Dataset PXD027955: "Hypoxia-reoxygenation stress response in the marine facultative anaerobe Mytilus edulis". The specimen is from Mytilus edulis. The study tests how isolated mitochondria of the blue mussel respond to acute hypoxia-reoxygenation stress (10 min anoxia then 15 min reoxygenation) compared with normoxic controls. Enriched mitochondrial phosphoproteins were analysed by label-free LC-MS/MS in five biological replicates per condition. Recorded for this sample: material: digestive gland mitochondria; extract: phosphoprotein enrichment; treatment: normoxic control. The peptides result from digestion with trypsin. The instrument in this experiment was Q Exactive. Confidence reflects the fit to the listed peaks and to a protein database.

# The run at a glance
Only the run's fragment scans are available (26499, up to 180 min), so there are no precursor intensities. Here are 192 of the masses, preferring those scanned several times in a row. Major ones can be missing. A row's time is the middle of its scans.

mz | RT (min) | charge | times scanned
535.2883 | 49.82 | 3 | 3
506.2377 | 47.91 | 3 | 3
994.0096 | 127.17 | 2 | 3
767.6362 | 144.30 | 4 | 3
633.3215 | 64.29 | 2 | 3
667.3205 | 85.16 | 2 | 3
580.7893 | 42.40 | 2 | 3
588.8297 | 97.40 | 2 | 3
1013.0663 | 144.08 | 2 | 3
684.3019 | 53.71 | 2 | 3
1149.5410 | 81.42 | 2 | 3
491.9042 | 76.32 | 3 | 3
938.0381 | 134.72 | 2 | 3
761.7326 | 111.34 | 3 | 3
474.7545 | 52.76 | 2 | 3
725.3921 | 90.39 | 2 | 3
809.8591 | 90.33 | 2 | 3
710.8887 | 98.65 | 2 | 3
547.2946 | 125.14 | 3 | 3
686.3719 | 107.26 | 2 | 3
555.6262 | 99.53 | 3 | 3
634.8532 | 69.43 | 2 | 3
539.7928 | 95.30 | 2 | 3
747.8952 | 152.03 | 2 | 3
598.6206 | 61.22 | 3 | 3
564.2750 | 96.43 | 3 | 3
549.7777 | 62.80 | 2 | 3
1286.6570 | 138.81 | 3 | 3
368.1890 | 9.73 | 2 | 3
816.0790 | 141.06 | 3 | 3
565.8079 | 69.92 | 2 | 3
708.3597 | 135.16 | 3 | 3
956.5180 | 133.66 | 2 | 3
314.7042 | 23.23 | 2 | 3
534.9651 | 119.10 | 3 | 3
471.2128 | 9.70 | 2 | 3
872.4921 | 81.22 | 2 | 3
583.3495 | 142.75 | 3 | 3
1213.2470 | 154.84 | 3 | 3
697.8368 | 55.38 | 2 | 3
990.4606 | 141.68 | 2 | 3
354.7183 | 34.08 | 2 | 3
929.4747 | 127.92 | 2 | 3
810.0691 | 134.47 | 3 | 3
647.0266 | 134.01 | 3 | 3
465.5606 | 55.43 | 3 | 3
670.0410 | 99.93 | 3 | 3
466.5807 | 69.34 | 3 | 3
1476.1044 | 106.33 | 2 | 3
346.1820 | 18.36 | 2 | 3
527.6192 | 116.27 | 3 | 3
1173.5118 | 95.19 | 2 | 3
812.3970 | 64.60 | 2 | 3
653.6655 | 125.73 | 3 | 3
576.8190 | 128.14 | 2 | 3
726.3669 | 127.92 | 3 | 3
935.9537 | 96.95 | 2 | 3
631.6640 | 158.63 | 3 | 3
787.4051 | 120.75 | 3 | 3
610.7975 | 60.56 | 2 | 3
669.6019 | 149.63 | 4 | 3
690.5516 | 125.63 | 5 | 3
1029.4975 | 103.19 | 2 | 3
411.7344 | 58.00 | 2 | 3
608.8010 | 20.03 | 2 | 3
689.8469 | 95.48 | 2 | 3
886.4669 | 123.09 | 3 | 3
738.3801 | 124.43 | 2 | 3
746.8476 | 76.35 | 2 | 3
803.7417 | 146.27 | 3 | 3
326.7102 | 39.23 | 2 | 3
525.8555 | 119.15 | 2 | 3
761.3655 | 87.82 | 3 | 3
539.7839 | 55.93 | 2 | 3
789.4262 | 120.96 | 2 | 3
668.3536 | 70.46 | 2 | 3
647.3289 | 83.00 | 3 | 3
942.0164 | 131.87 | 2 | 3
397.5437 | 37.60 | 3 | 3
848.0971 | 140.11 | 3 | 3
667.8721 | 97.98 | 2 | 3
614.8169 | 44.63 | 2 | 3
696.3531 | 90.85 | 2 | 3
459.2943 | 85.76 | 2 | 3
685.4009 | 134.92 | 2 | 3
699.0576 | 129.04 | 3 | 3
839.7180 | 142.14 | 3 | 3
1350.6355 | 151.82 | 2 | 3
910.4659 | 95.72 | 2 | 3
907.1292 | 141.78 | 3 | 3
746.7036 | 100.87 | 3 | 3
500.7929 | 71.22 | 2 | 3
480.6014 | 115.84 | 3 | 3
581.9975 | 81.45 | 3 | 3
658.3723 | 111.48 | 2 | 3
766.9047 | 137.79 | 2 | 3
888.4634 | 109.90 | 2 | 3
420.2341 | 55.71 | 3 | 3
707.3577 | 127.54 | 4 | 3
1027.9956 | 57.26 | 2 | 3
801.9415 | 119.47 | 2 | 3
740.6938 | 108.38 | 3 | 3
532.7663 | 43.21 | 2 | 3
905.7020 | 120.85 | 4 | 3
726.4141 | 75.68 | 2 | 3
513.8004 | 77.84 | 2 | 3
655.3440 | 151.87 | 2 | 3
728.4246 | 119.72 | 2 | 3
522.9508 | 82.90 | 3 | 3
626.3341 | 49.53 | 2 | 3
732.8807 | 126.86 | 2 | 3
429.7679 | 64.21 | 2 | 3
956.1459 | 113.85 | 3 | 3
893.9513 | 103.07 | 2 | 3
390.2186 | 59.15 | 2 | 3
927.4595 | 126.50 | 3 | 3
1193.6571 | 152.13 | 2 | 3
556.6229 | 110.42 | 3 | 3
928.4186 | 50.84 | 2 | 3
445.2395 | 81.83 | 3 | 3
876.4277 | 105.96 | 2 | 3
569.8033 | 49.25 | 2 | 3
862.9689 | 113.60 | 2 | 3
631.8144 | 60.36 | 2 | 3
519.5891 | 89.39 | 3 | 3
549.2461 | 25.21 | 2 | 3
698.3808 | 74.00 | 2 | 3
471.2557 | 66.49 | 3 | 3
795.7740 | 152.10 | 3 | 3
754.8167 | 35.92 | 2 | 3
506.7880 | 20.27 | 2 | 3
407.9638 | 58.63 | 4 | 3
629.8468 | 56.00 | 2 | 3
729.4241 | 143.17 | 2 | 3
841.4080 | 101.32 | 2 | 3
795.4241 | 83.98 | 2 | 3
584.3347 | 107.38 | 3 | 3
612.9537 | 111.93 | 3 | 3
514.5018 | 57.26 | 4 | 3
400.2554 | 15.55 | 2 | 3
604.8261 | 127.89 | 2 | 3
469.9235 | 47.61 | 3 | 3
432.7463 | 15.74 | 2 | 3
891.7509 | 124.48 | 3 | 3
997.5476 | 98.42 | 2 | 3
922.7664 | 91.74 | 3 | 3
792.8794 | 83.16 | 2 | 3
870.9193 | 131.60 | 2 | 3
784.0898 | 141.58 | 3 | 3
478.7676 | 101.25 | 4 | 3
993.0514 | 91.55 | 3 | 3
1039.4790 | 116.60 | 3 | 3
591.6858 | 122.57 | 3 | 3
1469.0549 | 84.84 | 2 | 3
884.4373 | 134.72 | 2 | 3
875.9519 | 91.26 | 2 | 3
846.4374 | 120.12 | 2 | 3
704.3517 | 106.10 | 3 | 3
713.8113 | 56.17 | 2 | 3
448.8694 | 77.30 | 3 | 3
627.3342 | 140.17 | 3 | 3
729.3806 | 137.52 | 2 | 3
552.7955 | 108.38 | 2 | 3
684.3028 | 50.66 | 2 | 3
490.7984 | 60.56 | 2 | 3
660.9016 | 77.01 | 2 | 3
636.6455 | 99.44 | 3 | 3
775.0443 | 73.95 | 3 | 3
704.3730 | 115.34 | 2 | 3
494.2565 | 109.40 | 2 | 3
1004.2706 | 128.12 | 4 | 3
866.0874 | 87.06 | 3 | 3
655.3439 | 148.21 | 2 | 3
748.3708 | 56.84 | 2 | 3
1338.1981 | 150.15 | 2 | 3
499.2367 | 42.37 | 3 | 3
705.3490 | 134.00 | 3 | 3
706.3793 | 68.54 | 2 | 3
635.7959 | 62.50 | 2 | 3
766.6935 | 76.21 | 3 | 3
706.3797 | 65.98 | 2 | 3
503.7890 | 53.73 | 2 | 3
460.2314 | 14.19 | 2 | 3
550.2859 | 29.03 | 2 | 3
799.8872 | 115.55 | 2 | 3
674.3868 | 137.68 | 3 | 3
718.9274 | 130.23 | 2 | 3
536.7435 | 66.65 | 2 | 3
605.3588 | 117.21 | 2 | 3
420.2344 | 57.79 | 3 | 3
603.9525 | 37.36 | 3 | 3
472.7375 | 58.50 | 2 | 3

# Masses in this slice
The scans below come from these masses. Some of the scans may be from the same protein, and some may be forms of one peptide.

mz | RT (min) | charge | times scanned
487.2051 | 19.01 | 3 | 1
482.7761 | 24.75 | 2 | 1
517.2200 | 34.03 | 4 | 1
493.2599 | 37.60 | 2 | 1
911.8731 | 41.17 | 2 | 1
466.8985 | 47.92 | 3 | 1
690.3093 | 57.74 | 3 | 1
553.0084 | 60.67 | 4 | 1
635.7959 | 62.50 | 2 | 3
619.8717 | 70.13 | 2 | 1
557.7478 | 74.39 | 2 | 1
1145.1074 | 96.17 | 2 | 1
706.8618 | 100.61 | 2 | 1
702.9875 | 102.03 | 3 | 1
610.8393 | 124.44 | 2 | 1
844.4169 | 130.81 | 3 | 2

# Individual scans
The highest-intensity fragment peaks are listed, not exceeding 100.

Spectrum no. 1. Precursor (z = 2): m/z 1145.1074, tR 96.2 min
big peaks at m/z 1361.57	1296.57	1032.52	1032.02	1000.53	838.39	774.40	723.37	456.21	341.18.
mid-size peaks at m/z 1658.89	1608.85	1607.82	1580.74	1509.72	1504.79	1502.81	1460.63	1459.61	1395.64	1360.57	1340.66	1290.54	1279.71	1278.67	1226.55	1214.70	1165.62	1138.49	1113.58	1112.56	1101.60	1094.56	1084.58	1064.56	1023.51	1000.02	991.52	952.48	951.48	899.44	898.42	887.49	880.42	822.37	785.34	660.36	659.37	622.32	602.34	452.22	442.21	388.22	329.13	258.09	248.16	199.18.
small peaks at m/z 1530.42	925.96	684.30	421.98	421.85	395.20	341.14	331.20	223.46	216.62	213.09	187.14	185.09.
Possible sequences:
* IIPDKDNNTLTIIDTGIGM(ox)TK [99%]
From: HSP90A (MEDL_57432, A0A8S3UNI6)
Matched peaks:
| m/z | ion |
|---|---|
| 199.18 | a2+ |
| 248.16 | y2+ |
| 341.18 | int(PDK) |
| 388.22 | y4-CH4SO+ |
| 395.20 | y3+ |
| 452.22 | y4+ |
| 456.21 | int(PDKD) |
| 622.32 | y6+ |
| 659.37 | y7-CH4SO+ |
| 723.37 | y7+ |
| 774.40 | y8-CH4SO+ |
| 838.39 | y8+ |
| 925.96 | y17++ |
| 951.48 | y9+ |
| 952.48 | y9+ M+1 |
| 1000.02 | y19-CH4SO++ |
| 1023.51 | y19-NH3++ |
| 1032.02 | y19++ |
| 1032.52 | y19++ M+1 |
| 1064.56 | y10+ |
| 1101.60 | y11-CH4SO+ |
| 1165.62 | y11+ |
| 1214.70 | y12-CH4SO+ |
| 1278.67 | y12+ |
| 1607.82 | y15+ |

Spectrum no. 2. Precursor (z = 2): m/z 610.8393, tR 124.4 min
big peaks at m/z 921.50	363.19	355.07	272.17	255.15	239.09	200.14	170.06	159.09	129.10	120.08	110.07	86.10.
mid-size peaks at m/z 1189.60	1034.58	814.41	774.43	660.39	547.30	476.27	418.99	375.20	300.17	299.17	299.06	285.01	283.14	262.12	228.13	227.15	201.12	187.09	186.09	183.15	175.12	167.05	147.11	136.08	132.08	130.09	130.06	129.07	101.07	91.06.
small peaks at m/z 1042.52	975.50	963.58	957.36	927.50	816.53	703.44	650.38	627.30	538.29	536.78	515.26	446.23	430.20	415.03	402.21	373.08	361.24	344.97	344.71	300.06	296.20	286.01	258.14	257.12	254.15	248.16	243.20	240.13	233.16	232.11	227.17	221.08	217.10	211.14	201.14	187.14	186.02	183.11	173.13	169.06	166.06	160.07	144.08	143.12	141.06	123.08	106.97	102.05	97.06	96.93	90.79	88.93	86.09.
Possible sequences:
* WLFNLALSEK [99%]
From: Long-chain-fatty-acid--CoA ligase (MEDL_50360, A0A8S3U202)
Matched peaks:
| m/z | ion |
|---|---|
| 86.10 | immonium L/I |
| 102.05 | immonium E |
| 120.08 | immonium F |
| 129.10 | y1-H2O+ |
| 130.09 | y1-NH3+ |
| 147.11 | y1+ |
| 159.09 | immonium W |
| 258.14 | y2-H2O+ |
| 272.17 | a2+ |
| 299.17 | int(NLA) |
| 300.17 | b2+ |
| 363.19 | y3+ |
| 375.20 | int(LFN) |
| 476.27 | y4+ |
| 547.30 | y5+ |
| 660.39 | y6+ |
| 774.43 | y7+ |
| 921.50 | y8+ |
| 927.50 | b8-H2O+ |
| 1034.58 | y9+ |

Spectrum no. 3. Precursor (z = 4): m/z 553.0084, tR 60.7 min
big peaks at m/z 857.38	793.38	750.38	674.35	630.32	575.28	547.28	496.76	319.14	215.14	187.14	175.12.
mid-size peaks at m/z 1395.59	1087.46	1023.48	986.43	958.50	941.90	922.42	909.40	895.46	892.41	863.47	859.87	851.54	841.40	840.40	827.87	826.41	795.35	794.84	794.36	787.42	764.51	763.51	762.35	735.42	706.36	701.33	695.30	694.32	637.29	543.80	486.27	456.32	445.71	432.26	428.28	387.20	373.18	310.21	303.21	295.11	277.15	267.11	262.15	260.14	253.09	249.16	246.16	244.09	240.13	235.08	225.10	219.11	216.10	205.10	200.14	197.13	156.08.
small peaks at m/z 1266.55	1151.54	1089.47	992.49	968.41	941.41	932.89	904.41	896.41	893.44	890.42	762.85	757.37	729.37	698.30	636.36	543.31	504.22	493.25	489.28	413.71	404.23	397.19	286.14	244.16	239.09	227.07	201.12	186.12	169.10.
Possible sequences:
* ITLYMKEDQTEYM(ox)DEKR [99%]
From: HSP90A (MEDL_57432, A0A8S3UNI6)
Matched peaks:
| m/z | ion |
|---|---|
| 175.12 | y1+ |
| 187.14 | a2+ |
| 197.13 | b2-H2O+ |
| 215.14 | b2+ |
| 303.21 | y2+ |
| 310.21 | b3-H2O+ |
| 432.26 | y3+ |
| 547.28 | y4+ |
| 630.32 | y5-CH4SO+ |
| 694.32 | y5+ |
| 762.35 | y12-CH4SO++ |
| 793.38 | y6-CH4SO+ |
| 794.36 | y12++ |
| 827.87 | y13-CH4SO++ |
| 857.38 | y6+ |
| 859.87 | y13++ |
| 909.40 | y14-CH4SO++ |
| 922.42 | y7-CH4SO+ |
| 932.89 | y14-NH3++ |
| 941.41 | y14++ |
| 941.90 | y14++ M+1 |
| 968.41 | y7-H2O+ |
| 986.43 | y7+ |
| 1023.48 | y8-CH4SO+ |
| 1087.46 | y8+ |
| 1151.54 | y9-CH4SO+ |

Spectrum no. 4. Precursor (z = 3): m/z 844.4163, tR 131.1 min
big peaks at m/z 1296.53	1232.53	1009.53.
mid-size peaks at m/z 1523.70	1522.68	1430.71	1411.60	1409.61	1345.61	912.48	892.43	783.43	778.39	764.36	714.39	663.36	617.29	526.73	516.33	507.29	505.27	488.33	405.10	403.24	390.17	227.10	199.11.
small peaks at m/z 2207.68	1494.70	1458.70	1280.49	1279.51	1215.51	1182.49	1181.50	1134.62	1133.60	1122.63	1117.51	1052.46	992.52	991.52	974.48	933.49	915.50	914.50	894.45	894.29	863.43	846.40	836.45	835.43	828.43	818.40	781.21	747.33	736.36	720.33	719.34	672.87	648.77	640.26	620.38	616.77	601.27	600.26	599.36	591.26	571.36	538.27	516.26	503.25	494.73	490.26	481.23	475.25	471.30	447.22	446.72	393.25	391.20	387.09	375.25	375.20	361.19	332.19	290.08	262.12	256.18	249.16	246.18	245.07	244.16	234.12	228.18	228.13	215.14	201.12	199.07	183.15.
Possible sequences:
* RVFIM(ox)DNC(cam)EDLIPEYLNFVK [99%]
From: HSP90A (MEDL_57432, A0A8S3UNI6)
Matched peaks:
| m/z | ion |
|---|---|
| 199.11 | int(PE-CO) |
| 227.10 | int(PE) |
| 228.13 | int(LN) |
| 228.18 | a2+ |
| 234.12 | int(NF-CO) |
| 245.07 | int(ED) |
| 246.18 | y2+ |
| 256.18 | b2+ |
| 262.12 | int(NF) |
| 290.08 | int(C(cam)E) |
| 332.19 | b5++ |
| 361.19 | int(NFV) |
| 375.20 | int(LNF) |
| 375.25 | a3+ |
| 387.09 | int(C(cam)ED-H2O) |
| 390.17 | int(PEY) |
| 391.20 | int(YLN) |
| 393.25 | y3+ |
| 403.24 | b3+ |
| 405.10 | int(C(cam)ED) |
| 446.72 | b7++ |
| 488.33 | a4+ |
| 490.26 | y4-NH3+ |
| 503.25 | int(IPEY) |
| 505.27 | y8++ |
| 507.29 | y4+ |
| 516.33 | b4+ |
| 526.73 | b8++ |
| 538.27 | int(YLNF) |
| 591.26 | b9++ |
| 599.36 | b5-CH4SO+ |
| 617.29 | int(PEYLN) |
| 620.38 | y5+ |
| 640.26 | b10-NH3++ |
| 648.77 | b10++ |
| 663.36 | b5+ |
| 714.39 | b6-CH4SO+ |
| 764.36 | int(PEYLNF) |
| 778.39 | b6+ |
| 783.43 | y6+ |
| 828.43 | b7-CH4SO+ |
| 892.43 | b7+ |
| 912.48 | y7+ |
| 991.52 | y8-H2O+ |
| 1009.53 | y8+ |
| 1052.46 | b8+ |
| 1122.63 | y9+ |
| 1181.50 | b9+ |
| 1232.53 | b10-CH4SO+ |
| 1279.51 | b10-NH3+ |
| 1296.53 | b10+ |
| 1345.61 | b11-CH4SO+ |
| 1409.61 | b11+ |
| 1458.70 | b12-CH4SO+ |
| 1494.70 | a12+ |
| 1522.68 | b12+ |
| 1523.70 | b12+ M+1 |

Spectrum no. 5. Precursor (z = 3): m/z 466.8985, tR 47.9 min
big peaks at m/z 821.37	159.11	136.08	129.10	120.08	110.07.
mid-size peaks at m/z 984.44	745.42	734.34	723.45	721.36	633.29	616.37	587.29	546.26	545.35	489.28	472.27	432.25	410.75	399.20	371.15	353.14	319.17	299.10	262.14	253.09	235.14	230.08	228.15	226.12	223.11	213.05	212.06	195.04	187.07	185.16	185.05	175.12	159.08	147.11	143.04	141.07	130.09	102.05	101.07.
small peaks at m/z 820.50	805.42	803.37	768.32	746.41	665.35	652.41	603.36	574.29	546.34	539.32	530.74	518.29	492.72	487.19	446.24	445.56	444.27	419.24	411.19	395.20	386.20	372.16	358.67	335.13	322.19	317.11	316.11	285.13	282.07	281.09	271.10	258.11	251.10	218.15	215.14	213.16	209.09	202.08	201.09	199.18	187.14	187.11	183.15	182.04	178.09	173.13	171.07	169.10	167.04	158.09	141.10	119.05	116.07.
Possible sequences:
* RAPFDM(ox)FENKK [99%]
From: HSP90A (MEDL_57432, A0A8S3UNI6)
Matched peaks:
| m/z | ion |
|---|---|
| 102.05 | immonium E |
| 120.08 | immonium F |
| 129.10 | y1-H2O+ |
| 130.09 | y1-NH3+ |
| 147.11 | y1+ |
| 228.15 | b2+ |
| 444.27 | a4+ |
| 445.56 | precursor-CH4SO+++ |
| 472.27 | b4+ |
| 518.29 | y4+ |
| 587.29 | b5+ |
| 665.35 | y5+ |
Likely co-fragmented peptide: DNSVYSTSFHDK, charge 3, m/z 467.21; its peaks: b2+ 230.08, y2+ 262.14, b3+ 317.11, y3+ 399.20, y4+ 546.26, y5+ 633.29, y6+ 734.34, y7+ 821.37, y8+ 984.44

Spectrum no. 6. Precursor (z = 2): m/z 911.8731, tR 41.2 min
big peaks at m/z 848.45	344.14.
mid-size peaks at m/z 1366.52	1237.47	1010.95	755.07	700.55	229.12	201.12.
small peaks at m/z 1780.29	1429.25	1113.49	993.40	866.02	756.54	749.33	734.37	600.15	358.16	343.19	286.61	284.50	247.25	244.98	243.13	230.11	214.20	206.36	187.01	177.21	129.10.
Possible sequences:
* VEDLEEDDEDEDKDK [90%]
From: HSP90A (MEDL_57432, A0A8S3UNI6)
Matched peaks:
| m/z | ion |
|---|---|
| 129.10 | y1-H2O+ |
| 201.12 | a2+ |
| 229.12 | b2+ |
| 344.14 | b3+ |
| 358.16 | int(EDL) |
| 749.33 | y6+ |
| 993.40 | y8+ |
| 1237.47 | y10+ |
| 1366.52 | y11+ |

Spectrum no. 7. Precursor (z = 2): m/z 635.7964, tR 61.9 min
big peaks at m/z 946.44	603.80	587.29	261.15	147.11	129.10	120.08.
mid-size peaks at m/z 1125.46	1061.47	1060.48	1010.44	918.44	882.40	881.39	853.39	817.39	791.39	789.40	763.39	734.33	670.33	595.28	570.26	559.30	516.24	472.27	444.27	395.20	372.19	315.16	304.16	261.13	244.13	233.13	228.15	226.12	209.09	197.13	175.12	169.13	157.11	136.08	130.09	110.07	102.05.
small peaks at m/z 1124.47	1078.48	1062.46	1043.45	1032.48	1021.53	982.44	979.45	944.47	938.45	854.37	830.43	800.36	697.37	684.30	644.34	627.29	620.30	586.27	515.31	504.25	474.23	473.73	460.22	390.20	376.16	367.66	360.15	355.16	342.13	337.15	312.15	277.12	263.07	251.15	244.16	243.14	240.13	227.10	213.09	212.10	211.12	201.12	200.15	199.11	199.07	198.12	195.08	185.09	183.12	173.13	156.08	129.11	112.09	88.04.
Relative to scan 5, the neutral mass is about 128.10 Da lighter. Shared peaks include that scan's b2+, b4+, b5+ and y1+. Moved by the same mass: scan 5's y4+ to 390.20 (y3+ here).
Possible sequences:
* RAPFDM(ox)FENK [99%]
From: HSP90A (MEDL_57432, A0A8S3UNI6)
Matched peaks:
| m/z | ion |
|---|---|
| 88.04 | immonium D |
| 102.05 | immonium E |
| 112.09 | immonium R-NH3 |
| 120.08 | immonium F |
| 129.10 | y1-H2O+ |
| 129.11 | a1+ |
| 130.09 | y1-NH3+ |
| 147.11 | y1+ |
| 200.15 | a2+ |
| 211.12 | b2-NH3+ |
| 228.15 | b2+ |
| 243.14 | y2-H2O+ |
| 244.13 | y2-NH3+ |
| 261.15 | y2+ |
| 360.15 | int(PFD) |
| 367.66 | b6++ |
| 372.19 | y3-H2O+ |
| 390.20 | y3+ |
| 444.27 | a4+ |
| 472.27 | b4+ |
| 559.30 | a5+ |
| 570.26 | b5-NH3+ |
| 587.29 | b5+ |
| 603.80 | precursor-CH4SO++ |
| 620.30 | y5-CH4SO+ |
| 627.29 | precursor-NH3++ |
| 670.33 | b6-CH4SO+ |
| 684.30 | y5+ |
| 734.33 | b6+ |
| 817.39 | b7-CH4SO+ |
| 853.39 | a7+ |
| 881.39 | b7+ |
| 946.44 | b8-CH4SO+ |
| 979.45 | y8-CH4SO+ |
| 982.44 | a8+ |
| 1010.44 | b8+ |
| 1043.45 | y8+ |
| 1060.48 | b9-CH4SO+ |
| 1124.47 | b9+ |
Likely co-fragmented peptide: M(ox)LDPEDM(ox)VNSVKPDER, charge 3, m/z 636.29; its peaks: y1+ 175.12, b2+ 261.13, y2+ 304.16, y4+ 516.24, y5+ 644.34, y7+ 830.43, y8+ 944.47

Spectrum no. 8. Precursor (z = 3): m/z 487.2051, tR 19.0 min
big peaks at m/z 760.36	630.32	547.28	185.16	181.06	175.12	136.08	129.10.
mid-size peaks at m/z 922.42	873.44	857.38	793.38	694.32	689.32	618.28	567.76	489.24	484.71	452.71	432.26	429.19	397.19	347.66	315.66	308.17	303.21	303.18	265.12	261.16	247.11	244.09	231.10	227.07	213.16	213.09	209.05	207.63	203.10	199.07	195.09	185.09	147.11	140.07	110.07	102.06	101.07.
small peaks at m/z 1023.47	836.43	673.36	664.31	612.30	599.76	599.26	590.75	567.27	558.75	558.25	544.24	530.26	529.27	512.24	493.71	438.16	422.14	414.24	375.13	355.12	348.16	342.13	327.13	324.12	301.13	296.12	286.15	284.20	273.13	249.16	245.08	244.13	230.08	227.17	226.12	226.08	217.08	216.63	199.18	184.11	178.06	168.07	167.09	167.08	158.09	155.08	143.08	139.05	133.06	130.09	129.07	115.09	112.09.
Relative to scan 3, this peptide measures about 749.41 Da lighter. Recurring here: that scan's y1+, y2+, y3+, y4+, y5+ and y6+.
Possible sequences:
* EDQTEYM(ox)DEKR [99%]
From: HSP90A (MEDL_57432, A0A8S3UNI6)
Matched peaks:
| m/z | ion |
|---|---|
| 101.07 | immonium Q |
| 102.06 | a1+ |
| 112.09 | immonium R-NH3 |
| 136.08 | immonium Y |
| 158.09 | y1-NH3+ |
| 175.12 | y1+ |
| 207.63 | y3-H2O++ |
| 216.63 | y3++ |
| 217.08 | a2+ |
| 227.07 | b2-H2O+ |
| 245.08 | b2+ |
| 303.21 | y2+ |
| 315.66 | y5-CH4SO++ |
| 347.66 | y5++ |
| 355.12 | b3-H2O+ |
| 397.19 | y6-CH4SO++ |
| 414.24 | y3-H2O+ |
| 429.19 | y6++ |
| 432.26 | y3+ |
| 484.71 | y7-H2O++ |
| 493.71 | y7++ |
| 512.24 | y8-CH4SO++ |
| 529.27 | y4-H2O+ |
| 530.26 | y4-NH3+ |
| 544.24 | y8++ |
| 547.28 | y4+ |
| 599.26 | y9-H2O++ |
| 599.76 | y9-NH3++ |
| 630.32 | y5-CH4SO+ |
| 694.32 | y5+ |
| 793.38 | y6-CH4SO+ |
| 857.38 | y6+ |
| 922.42 | y7-CH4SO+ |
| 1023.47 | y8-CH4SO+ |
Likely co-fragmented peptide: VIAAEGEQR, charge 2, m/z 486.76; its peaks: b2+ 213.16, b3+ 284.20, y2+ 303.18, y4+ 489.24, y5+ 618.28, y6+ 689.32, y7+ 760.36, y8+ 873.44

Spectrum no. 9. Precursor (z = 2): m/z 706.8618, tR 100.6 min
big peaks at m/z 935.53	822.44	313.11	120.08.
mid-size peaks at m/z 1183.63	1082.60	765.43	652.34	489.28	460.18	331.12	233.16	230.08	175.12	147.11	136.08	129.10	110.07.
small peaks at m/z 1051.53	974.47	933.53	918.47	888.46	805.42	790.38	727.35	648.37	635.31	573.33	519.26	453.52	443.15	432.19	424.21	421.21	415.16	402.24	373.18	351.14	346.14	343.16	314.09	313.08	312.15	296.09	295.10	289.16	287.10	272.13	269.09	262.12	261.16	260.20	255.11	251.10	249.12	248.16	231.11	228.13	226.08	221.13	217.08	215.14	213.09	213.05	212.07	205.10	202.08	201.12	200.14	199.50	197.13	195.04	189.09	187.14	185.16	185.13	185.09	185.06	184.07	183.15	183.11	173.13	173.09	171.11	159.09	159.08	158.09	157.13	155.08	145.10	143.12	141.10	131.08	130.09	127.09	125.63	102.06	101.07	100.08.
Possible sequences:
* NDTFIGIYSINR [99%]
From: Long-chain-fatty-acid--CoA ligase (MEDL_50360, A0A8S3U202)
Matched peaks:
| m/z | ion |
|---|---|
| 120.08 | immonium F |
| 136.08 | immonium Y |
| 143.12 | int(IG-CO) |
| 158.09 | y1-NH3+ |
| 171.11 | int(IG) |
| 173.13 | int(SI-CO) |
| 175.12 | y1+ |
| 183.11 | int(SI-H2O) |
| 189.09 | int(DT-CO) |
| 200.14 | int(IN-CO) |
| 201.12 | int(SI) |
| 202.08 | a2+ |
| 212.07 | b2-H2O+ |
| 213.05 | b2-NH3+ |
| 217.08 | int(DT) |
| 221.13 | int(TF-CO) |
| 228.13 | int(IN) |
| 230.08 | b2+ |
| 231.11 | int(TF-H2O) |
| 233.16 | int(FI-CO) |
| 249.12 | int(TF) |
| 251.10 | int(YS) |
| 261.16 | int(FI) |
| 272.13 | y2-NH3+ |
| 289.16 | y2+ |
| 313.11 | b3-H2O+ |
| 314.09 | b3-NH3+ |
| 331.12 | b3+ |
| 402.24 | y3+ |
| 421.21 | int(GIYS) |
| 460.18 | b4-H2O+ |
| 489.28 | y4+ |
| 635.31 | y5-NH3+ |
| 652.34 | y5+ |
| 765.43 | y6+ |
| 805.42 | y7-NH3+ |
| 822.44 | y7+ |
| 935.53 | y8+ |
| 1082.60 | y9+ |
| 1183.63 | y10+ |

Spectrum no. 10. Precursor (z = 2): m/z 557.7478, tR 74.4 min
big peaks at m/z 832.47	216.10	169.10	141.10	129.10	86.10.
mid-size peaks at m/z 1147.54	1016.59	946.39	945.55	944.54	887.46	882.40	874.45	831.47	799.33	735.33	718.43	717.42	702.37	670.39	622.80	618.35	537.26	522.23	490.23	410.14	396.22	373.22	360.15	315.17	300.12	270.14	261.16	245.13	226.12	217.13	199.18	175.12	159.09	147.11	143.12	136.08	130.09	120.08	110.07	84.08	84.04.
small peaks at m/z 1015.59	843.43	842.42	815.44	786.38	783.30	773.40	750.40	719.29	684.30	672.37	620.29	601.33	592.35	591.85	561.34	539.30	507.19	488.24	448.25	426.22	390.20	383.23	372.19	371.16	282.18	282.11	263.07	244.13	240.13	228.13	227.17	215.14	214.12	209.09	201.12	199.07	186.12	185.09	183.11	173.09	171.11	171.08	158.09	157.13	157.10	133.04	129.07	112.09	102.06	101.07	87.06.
Against scan 7, the neutral mass is about 156.10 Da lighter. The peaks in common include that scan's y1+, y2+, y3+ and y5+.
Possible sequences:
* APFDM(ox)FENK [99%]
From: HSP90A (MEDL_57432, A0A8S3UNI6)
Matched peaks:
| m/z | ion |
|---|---|
| 84.04 | immonium E-H2O |
| 84.08 | immonium K-NH3 |
| 87.06 | immonium N |
| 102.06 | immonium E |
| 120.08 | immonium F |
| 129.10 | y1-H2O+ |
| 130.09 | y1-NH3+ |
| 141.10 | a2+ |
| 147.11 | y1+ |
| 169.10 | b2+ |
| 244.13 | y2-NH3+ |
| 261.16 | y2+ |
| 360.15 | int(PFD) |
| 372.19 | y3-H2O+ |
| 390.20 | y3+ |
| 410.14 | int(FDM(ox)) |
| 490.23 | y8-CH4SO++ |
| 507.19 | int(PFDM(ox)) |
| 522.23 | y8++ |
| 537.26 | y4+ |
| 684.30 | y5+ |
| 735.33 | y6-CH4SO+ |
| 783.30 | int(PFDM(ox)FE) |
| 799.33 | y6+ |
| 882.40 | y7-CH4SO+ |
| 946.39 | y7+ |

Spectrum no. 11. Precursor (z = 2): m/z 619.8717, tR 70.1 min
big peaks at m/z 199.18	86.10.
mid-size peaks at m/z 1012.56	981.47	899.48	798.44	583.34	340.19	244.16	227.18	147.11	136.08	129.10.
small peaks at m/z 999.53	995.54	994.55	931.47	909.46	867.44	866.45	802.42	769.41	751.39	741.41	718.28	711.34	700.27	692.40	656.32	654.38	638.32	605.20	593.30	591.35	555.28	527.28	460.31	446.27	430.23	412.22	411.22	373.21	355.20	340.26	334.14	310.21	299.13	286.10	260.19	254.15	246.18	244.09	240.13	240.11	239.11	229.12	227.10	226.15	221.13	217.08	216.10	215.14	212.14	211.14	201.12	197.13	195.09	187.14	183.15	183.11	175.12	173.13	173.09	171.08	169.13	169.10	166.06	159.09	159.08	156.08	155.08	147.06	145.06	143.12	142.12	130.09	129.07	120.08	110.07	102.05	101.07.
Possible sequences:
* IILTGSAPIEPK [99%]
From: Long-chain-fatty-acid--CoA ligase (MEDL_50360, A0A8S3U202)
Matched peaks:
| m/z | ion |
|---|---|
| 86.10 | immonium L/I |
| 102.05 | immonium E |
| 129.10 | y1-H2O+ |
| 130.09 | y1-NH3+ |
| 145.06 | int(GS) |
| 147.11 | y1+ |
| 159.08 | int(TG) |
| 169.10 | int(AP) |
| 183.15 | int(PI-CO) |
| 187.14 | int(LT-CO) |
| 197.13 | int(LT-H2O) |
| 199.18 | a2+ |
| 211.14 | int(PI) |
| 215.14 | int(LT) |
| 216.10 | int(GSA) |
| 226.15 | y2-H2O+ |
| 227.10 | int(EP) |
| 227.18 | b2+ |
| 244.16 | y2+ |
| 340.19 | int(PIE) |
| 340.26 | b3+ |
| 355.20 | y3-H2O+ |
| 373.21 | y3+ |
| 411.22 | int(APIE) |
| 583.34 | y5+ |
| 654.38 | y6+ |
| 741.41 | y7+ |
| 798.44 | y8+ |
| 899.48 | y9+ |
| 994.55 | y10-H2O+ |
| 995.54 | y10-NH3+ |
| 1012.56 | y10+ |

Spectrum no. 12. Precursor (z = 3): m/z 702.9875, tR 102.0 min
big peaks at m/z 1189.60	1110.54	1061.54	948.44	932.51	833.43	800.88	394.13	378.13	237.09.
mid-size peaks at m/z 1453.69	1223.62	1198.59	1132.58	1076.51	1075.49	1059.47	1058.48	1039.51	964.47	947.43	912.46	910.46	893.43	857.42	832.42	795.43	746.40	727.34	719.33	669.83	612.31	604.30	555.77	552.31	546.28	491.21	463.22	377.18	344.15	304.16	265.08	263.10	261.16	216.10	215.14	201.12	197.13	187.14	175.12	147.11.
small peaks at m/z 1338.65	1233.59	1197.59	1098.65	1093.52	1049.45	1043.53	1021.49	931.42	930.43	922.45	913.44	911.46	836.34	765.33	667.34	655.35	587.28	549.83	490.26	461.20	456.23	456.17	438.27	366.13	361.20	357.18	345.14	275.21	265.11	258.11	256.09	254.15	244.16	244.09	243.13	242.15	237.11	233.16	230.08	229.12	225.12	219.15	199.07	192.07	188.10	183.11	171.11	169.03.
Possible sequences:
* C(triox)IELFDDIAEDKDNYKK [85%]
From: HSP90A (MEDL_57432, A0A8S3UNI6)
Matched peaks:
| m/z | ion |
|---|---|
| 147.11 | y1+ |
| 237.09 | a2+ |
| 265.08 | b2+ |
| 275.21 | y2+ |
| 366.13 | a3+ |
| 378.13 | int(FDD) |
| 394.13 | b3+ |
| 438.27 | y3+ |
| 491.21 | int(LFDD) |
| 552.31 | y4+ |
| 555.77 | y9++ |
| 612.31 | y10++ |
| 667.34 | y5+ |
| 669.83 | y11++ |
| 727.34 | y12++ |
| 795.43 | y6+ |
| 800.88 | y13++ |
| 857.42 | y14++ |
| 893.43 | y7-NH3+ |
| 910.46 | y7+ |
| 1021.49 | y8-H2O+ |
| 1039.51 | y8+ |
| 1093.52 | y9-NH3+ |
| 1110.54 | y9+ |
| 1223.62 | y10+ |
| 1338.65 | y11+ |
| 1453.69 | y12+ |

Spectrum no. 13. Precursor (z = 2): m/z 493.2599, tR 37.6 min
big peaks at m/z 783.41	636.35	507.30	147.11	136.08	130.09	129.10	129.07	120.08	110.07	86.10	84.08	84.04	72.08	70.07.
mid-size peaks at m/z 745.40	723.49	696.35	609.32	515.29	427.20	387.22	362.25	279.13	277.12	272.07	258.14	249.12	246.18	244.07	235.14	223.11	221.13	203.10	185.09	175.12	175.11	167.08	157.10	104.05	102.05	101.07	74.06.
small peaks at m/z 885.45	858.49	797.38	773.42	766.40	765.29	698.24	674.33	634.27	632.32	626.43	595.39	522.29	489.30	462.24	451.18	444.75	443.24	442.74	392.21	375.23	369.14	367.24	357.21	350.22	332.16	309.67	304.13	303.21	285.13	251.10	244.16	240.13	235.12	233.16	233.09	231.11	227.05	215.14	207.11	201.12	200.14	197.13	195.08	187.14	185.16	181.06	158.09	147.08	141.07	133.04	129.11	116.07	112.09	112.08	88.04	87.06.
Possible sequences:
* TTFEGFKR [99%]
From: Long-chain-fatty-acid--CoA ligase (MEDL_50360, A0A8S3U202)
Matched peaks:
| m/z | ion |
|---|---|
| 74.06 | a1+ |
| 84.04 | immonium E-H2O |
| 84.08 | immonium K-NH3 |
| 102.05 | immonium E |
| 112.09 | immonium R-NH3 |
| 120.08 | immonium F |
| 129.11 | immonium R |
| 158.09 | y1-NH3+ |
| 175.11 | a2+ |
| 175.12 | y1+ |
| 185.09 | b2-H2O+ |
| 203.10 | b2+ |
| 303.21 | y2+ |
| 309.67 | y5-H2O++ |
| 332.16 | b3-H2O+ |
| 392.21 | y6++ |
| 442.74 | y7++ |
| 507.30 | y4+ |
| 636.35 | y5+ |
| 783.41 | y6+ |

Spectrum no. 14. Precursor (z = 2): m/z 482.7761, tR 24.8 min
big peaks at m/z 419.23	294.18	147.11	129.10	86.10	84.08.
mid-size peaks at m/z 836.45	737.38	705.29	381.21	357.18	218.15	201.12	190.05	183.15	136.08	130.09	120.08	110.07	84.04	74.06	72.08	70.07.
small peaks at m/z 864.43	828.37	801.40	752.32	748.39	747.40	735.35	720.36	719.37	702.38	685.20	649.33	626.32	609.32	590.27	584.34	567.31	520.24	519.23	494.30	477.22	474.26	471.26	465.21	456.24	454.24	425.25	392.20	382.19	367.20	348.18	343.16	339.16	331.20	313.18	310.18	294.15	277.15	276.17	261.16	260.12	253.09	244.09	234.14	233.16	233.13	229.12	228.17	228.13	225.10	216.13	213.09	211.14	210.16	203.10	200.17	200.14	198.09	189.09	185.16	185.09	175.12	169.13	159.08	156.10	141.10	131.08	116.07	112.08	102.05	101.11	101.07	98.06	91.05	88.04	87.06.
Possible sequences:
* KVQDLYAK [99%]
From: Long-chain-fatty-acid--CoA ligase (MEDL_50360, A0A8S3U202)
Matched peaks:
| m/z | ion |
|---|---|
| 72.08 | immonium V |
| 84.04 | immonium Q-NH3 |
| 84.08 | immonium K-NH3 |
| 86.10 | immonium L/I |
| 88.04 | immonium D |
| 101.07 | immonium Q |
| 101.11 | a1+ |
| 129.10 | y1-H2O+ |
| 130.09 | y1-NH3+ |
| 136.08 | immonium Y |
| 147.11 | y1+ |
| 200.14 | y2-H2O+ |
| 200.17 | a2+ |
| 201.12 | y2-NH3+ |
| 210.16 | b2-H2O+ |
| 211.14 | b2-NH3+ |
| 218.15 | y2+ |
| 228.17 | b2+ |
| 343.16 | int(VQD) |
| 357.18 | int(QDL) |
| 381.21 | y3+ |
| 454.24 | b4-NH3+ |
| 456.24 | int(VQDL) |
| 471.26 | b4+ |
| 474.26 | precursor-NH3++ |
| 494.30 | y4+ |
| 520.24 | int(QDLY) |
| 567.31 | b5-NH3+ |
| 584.34 | b5+ |
| 609.32 | y5+ |
| 719.37 | y6-H2O+ |
| 720.36 | y6-NH3+ |
| 737.38 | y6+ |
| 747.40 | b6+ |
| 801.40 | b7-NH3+ |
| 836.45 | y7+ |

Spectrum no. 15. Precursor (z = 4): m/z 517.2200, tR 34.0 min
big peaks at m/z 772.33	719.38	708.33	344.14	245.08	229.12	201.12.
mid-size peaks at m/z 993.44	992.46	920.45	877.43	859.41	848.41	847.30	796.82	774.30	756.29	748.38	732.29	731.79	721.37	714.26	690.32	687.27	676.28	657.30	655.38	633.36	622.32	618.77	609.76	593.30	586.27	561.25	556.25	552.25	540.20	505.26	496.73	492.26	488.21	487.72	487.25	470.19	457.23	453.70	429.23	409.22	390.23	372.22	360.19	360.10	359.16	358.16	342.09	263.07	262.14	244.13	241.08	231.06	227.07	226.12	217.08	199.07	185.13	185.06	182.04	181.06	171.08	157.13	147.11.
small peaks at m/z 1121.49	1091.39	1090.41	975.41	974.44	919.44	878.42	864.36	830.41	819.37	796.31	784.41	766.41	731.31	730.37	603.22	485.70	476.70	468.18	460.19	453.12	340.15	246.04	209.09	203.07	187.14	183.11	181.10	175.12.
Compared with scan 6, this peptide measures about 243.12 Da heavier. Recurring here: that scan's b2+ and b3+. Moved by the same mass: that scan's y6+ to 992.46 (y8+ here).
Possible sequences:
* VEDLEEDDEDEDKDKDK [99%]
From: HSP90A (MEDL_57432, A0A8S3UNI6)
Matched peaks:
| m/z | ion |
|---|---|
| 147.11 | y1+ |
| 201.12 | a2+ |
| 203.07 | int(DD-CO) |
| 217.08 | int(ED-CO) |
| 227.07 | int(ED-H2O) |
| 229.12 | b2+ |
| 231.06 | int(DD) |
| 244.13 | y2-H2O+ |
| 245.08 | int(ED) |
| 262.14 | y2+ |
| 340.15 | int(EDL-H2O) |
| 342.09 | int(EDD-H2O) |
| 344.14 | b3+ |
| 358.16 | int(EDL) |
| 359.16 | int(DKD) |
| 360.10 | int(EDD) |
| 372.22 | y3-H2O+ |
| 390.23 | y3+ |
| 429.23 | a4+ |
| 457.23 | b4+ |
| 487.25 | y4-H2O+ |
| 487.72 | y8-H2O++ |
| 496.73 | y8++ |
| 505.26 | y4+ |
| 552.25 | y9-H2O++ |
| 561.25 | y9++ |
| 586.27 | b5+ |
| 609.76 | y10-H2O++ |
| 618.77 | y10++ |
| 633.36 | y5+ |
| 676.28 | y11++ |
| 730.37 | y6-H2O+ |
| 731.79 | y12-H2O++ |
| 732.29 | y12-H2O++ M+1 |
| 748.38 | y6+ |
| 796.31 | y13-H2O++ |
| 859.41 | y7-H2O+ |
| 877.43 | y7+ |
| 974.44 | y8-H2O+ |
| 992.46 | y8+ |
| 1121.49 | y9+ |

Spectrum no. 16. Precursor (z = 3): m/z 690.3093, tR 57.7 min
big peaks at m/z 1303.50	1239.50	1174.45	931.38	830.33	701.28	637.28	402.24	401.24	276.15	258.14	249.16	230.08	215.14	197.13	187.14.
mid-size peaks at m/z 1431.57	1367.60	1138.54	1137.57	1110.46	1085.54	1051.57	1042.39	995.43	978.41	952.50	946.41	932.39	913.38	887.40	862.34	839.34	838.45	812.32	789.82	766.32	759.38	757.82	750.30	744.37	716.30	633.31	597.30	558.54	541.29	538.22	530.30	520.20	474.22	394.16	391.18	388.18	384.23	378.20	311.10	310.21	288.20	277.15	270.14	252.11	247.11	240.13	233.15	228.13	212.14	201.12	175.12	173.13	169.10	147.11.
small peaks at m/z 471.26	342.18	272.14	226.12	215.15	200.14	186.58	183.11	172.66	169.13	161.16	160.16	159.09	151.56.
Possible sequences:
* ITLYM(ox)KEDQTEYM(ox)DEK [99%]
From: HSP90A (MEDL_57432, A0A8S3UNI6)
Matched peaks:
| m/z | ion |
|---|---|
| 147.11 | y1+ |
| 187.14 | a2+ |
| 197.13 | b2-H2O+ |
| 215.14 | b2+ |
| 249.16 | int(LY-CO) |
| 258.14 | y2-H2O+ |
| 276.15 | y2+ |
| 277.15 | int(LY) |
| 310.21 | b3-H2O+ |
| 311.10 | int(YM(ox)) |
| 378.20 | int(TLY) |
| 391.18 | y3+ |
| 394.16 | int(TEY) |
| 474.22 | y4-CH4SO+ |
| 520.20 | y4-H2O+ |
| 538.22 | y4+ |
| 637.28 | y5-CH4SO+ |
| 701.28 | y5+ |
| 716.30 | y11++ |
| 757.82 | y12-CH4SO++ |
| 766.32 | y6-CH4SO+ |
| 789.82 | y12++ |
| 862.34 | y13-H2O++ |
| 946.41 | y15-CH4SO++ |
| 978.41 | y15++ |
| 995.43 | y8-CH4SO+ |
| 1042.39 | y8-NH3+ |
| 1138.54 | b9+ |
| 1174.45 | y9+ |
| 1239.50 | y10-CH4SO+ |
| 1303.50 | y10+ |

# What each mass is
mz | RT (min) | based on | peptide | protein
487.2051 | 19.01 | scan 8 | EDQTEYM(ox)DEKR | HSP90A (A0A8S3UNI6)
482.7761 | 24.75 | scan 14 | KVQDLYAK | Long-chain-fatty-acid--CoA ligase (A0A8S3U202)
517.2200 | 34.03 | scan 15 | VEDLEEDDEDEDKDKDK | HSP90A (A0A8S3UNI6)
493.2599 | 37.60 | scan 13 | TTFEGFKR | Long-chain-fatty-acid--CoA ligase (A0A8S3U202)
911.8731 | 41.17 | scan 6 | VEDLEEDDEDEDKDK | HSP90A (A0A8S3UNI6)
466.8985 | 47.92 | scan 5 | RAPFDM(ox)FENKK | HSP90A (A0A8S3UNI6)
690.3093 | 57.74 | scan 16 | ITLYM(ox)KEDQTEYM(ox)DEK | HSP90A (A0A8S3UNI6)
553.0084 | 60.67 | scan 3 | ITLYMKEDQTEYM(ox)DEKR | HSP90A (A0A8S3UNI6)
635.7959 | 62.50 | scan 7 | RAPFDM(ox)FENK | HSP90A (A0A8S3UNI6)
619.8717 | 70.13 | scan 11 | IILTGSAPIEPK | Long-chain-fatty-acid--CoA ligase (A0A8S3U202)
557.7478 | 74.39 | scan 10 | APFDM(ox)FENK | HSP90A (A0A8S3UNI6)
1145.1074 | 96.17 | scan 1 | IIPDKDNNTLTIIDTGIGM(ox)TK | HSP90A (A0A8S3UNI6)
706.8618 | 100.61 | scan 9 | NDTFIGIYSINR | Long-chain-fatty-acid--CoA ligase (A0A8S3U202)
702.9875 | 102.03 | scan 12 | C(triox)IELFDDIAEDKDNYKK | HSP90A (A0A8S3UNI6)
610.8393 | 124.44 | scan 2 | WLFNLALSEK | Long-chain-fatty-acid--CoA ligase (A0A8S3U202)
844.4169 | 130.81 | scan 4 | RVFIM(ox)DNC(cam)EDLIPEYLNFVK | HSP90A (A0A8S3UNI6)

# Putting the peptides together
- Scans 1, 3, 4, 5, 6, 7, 8, 10, 12, 15 and 16: 11 peptides of HSP90A (MEDL_57432, A0A8S3UNI6). These scans cover residues 333-353, 440-456, 507-523, 595-605, 616-635 and 669-685 of its 979 residues.
- Scans 2, 9, 11, 13 and 14: 5 peptides of Long-chain-fatty-acid--CoA ligase (MEDL_50360, A0A8S3U202). These scans cover residues 75-82, 131-142, 372-381, 414-425 and 672-679 of its 682 residues.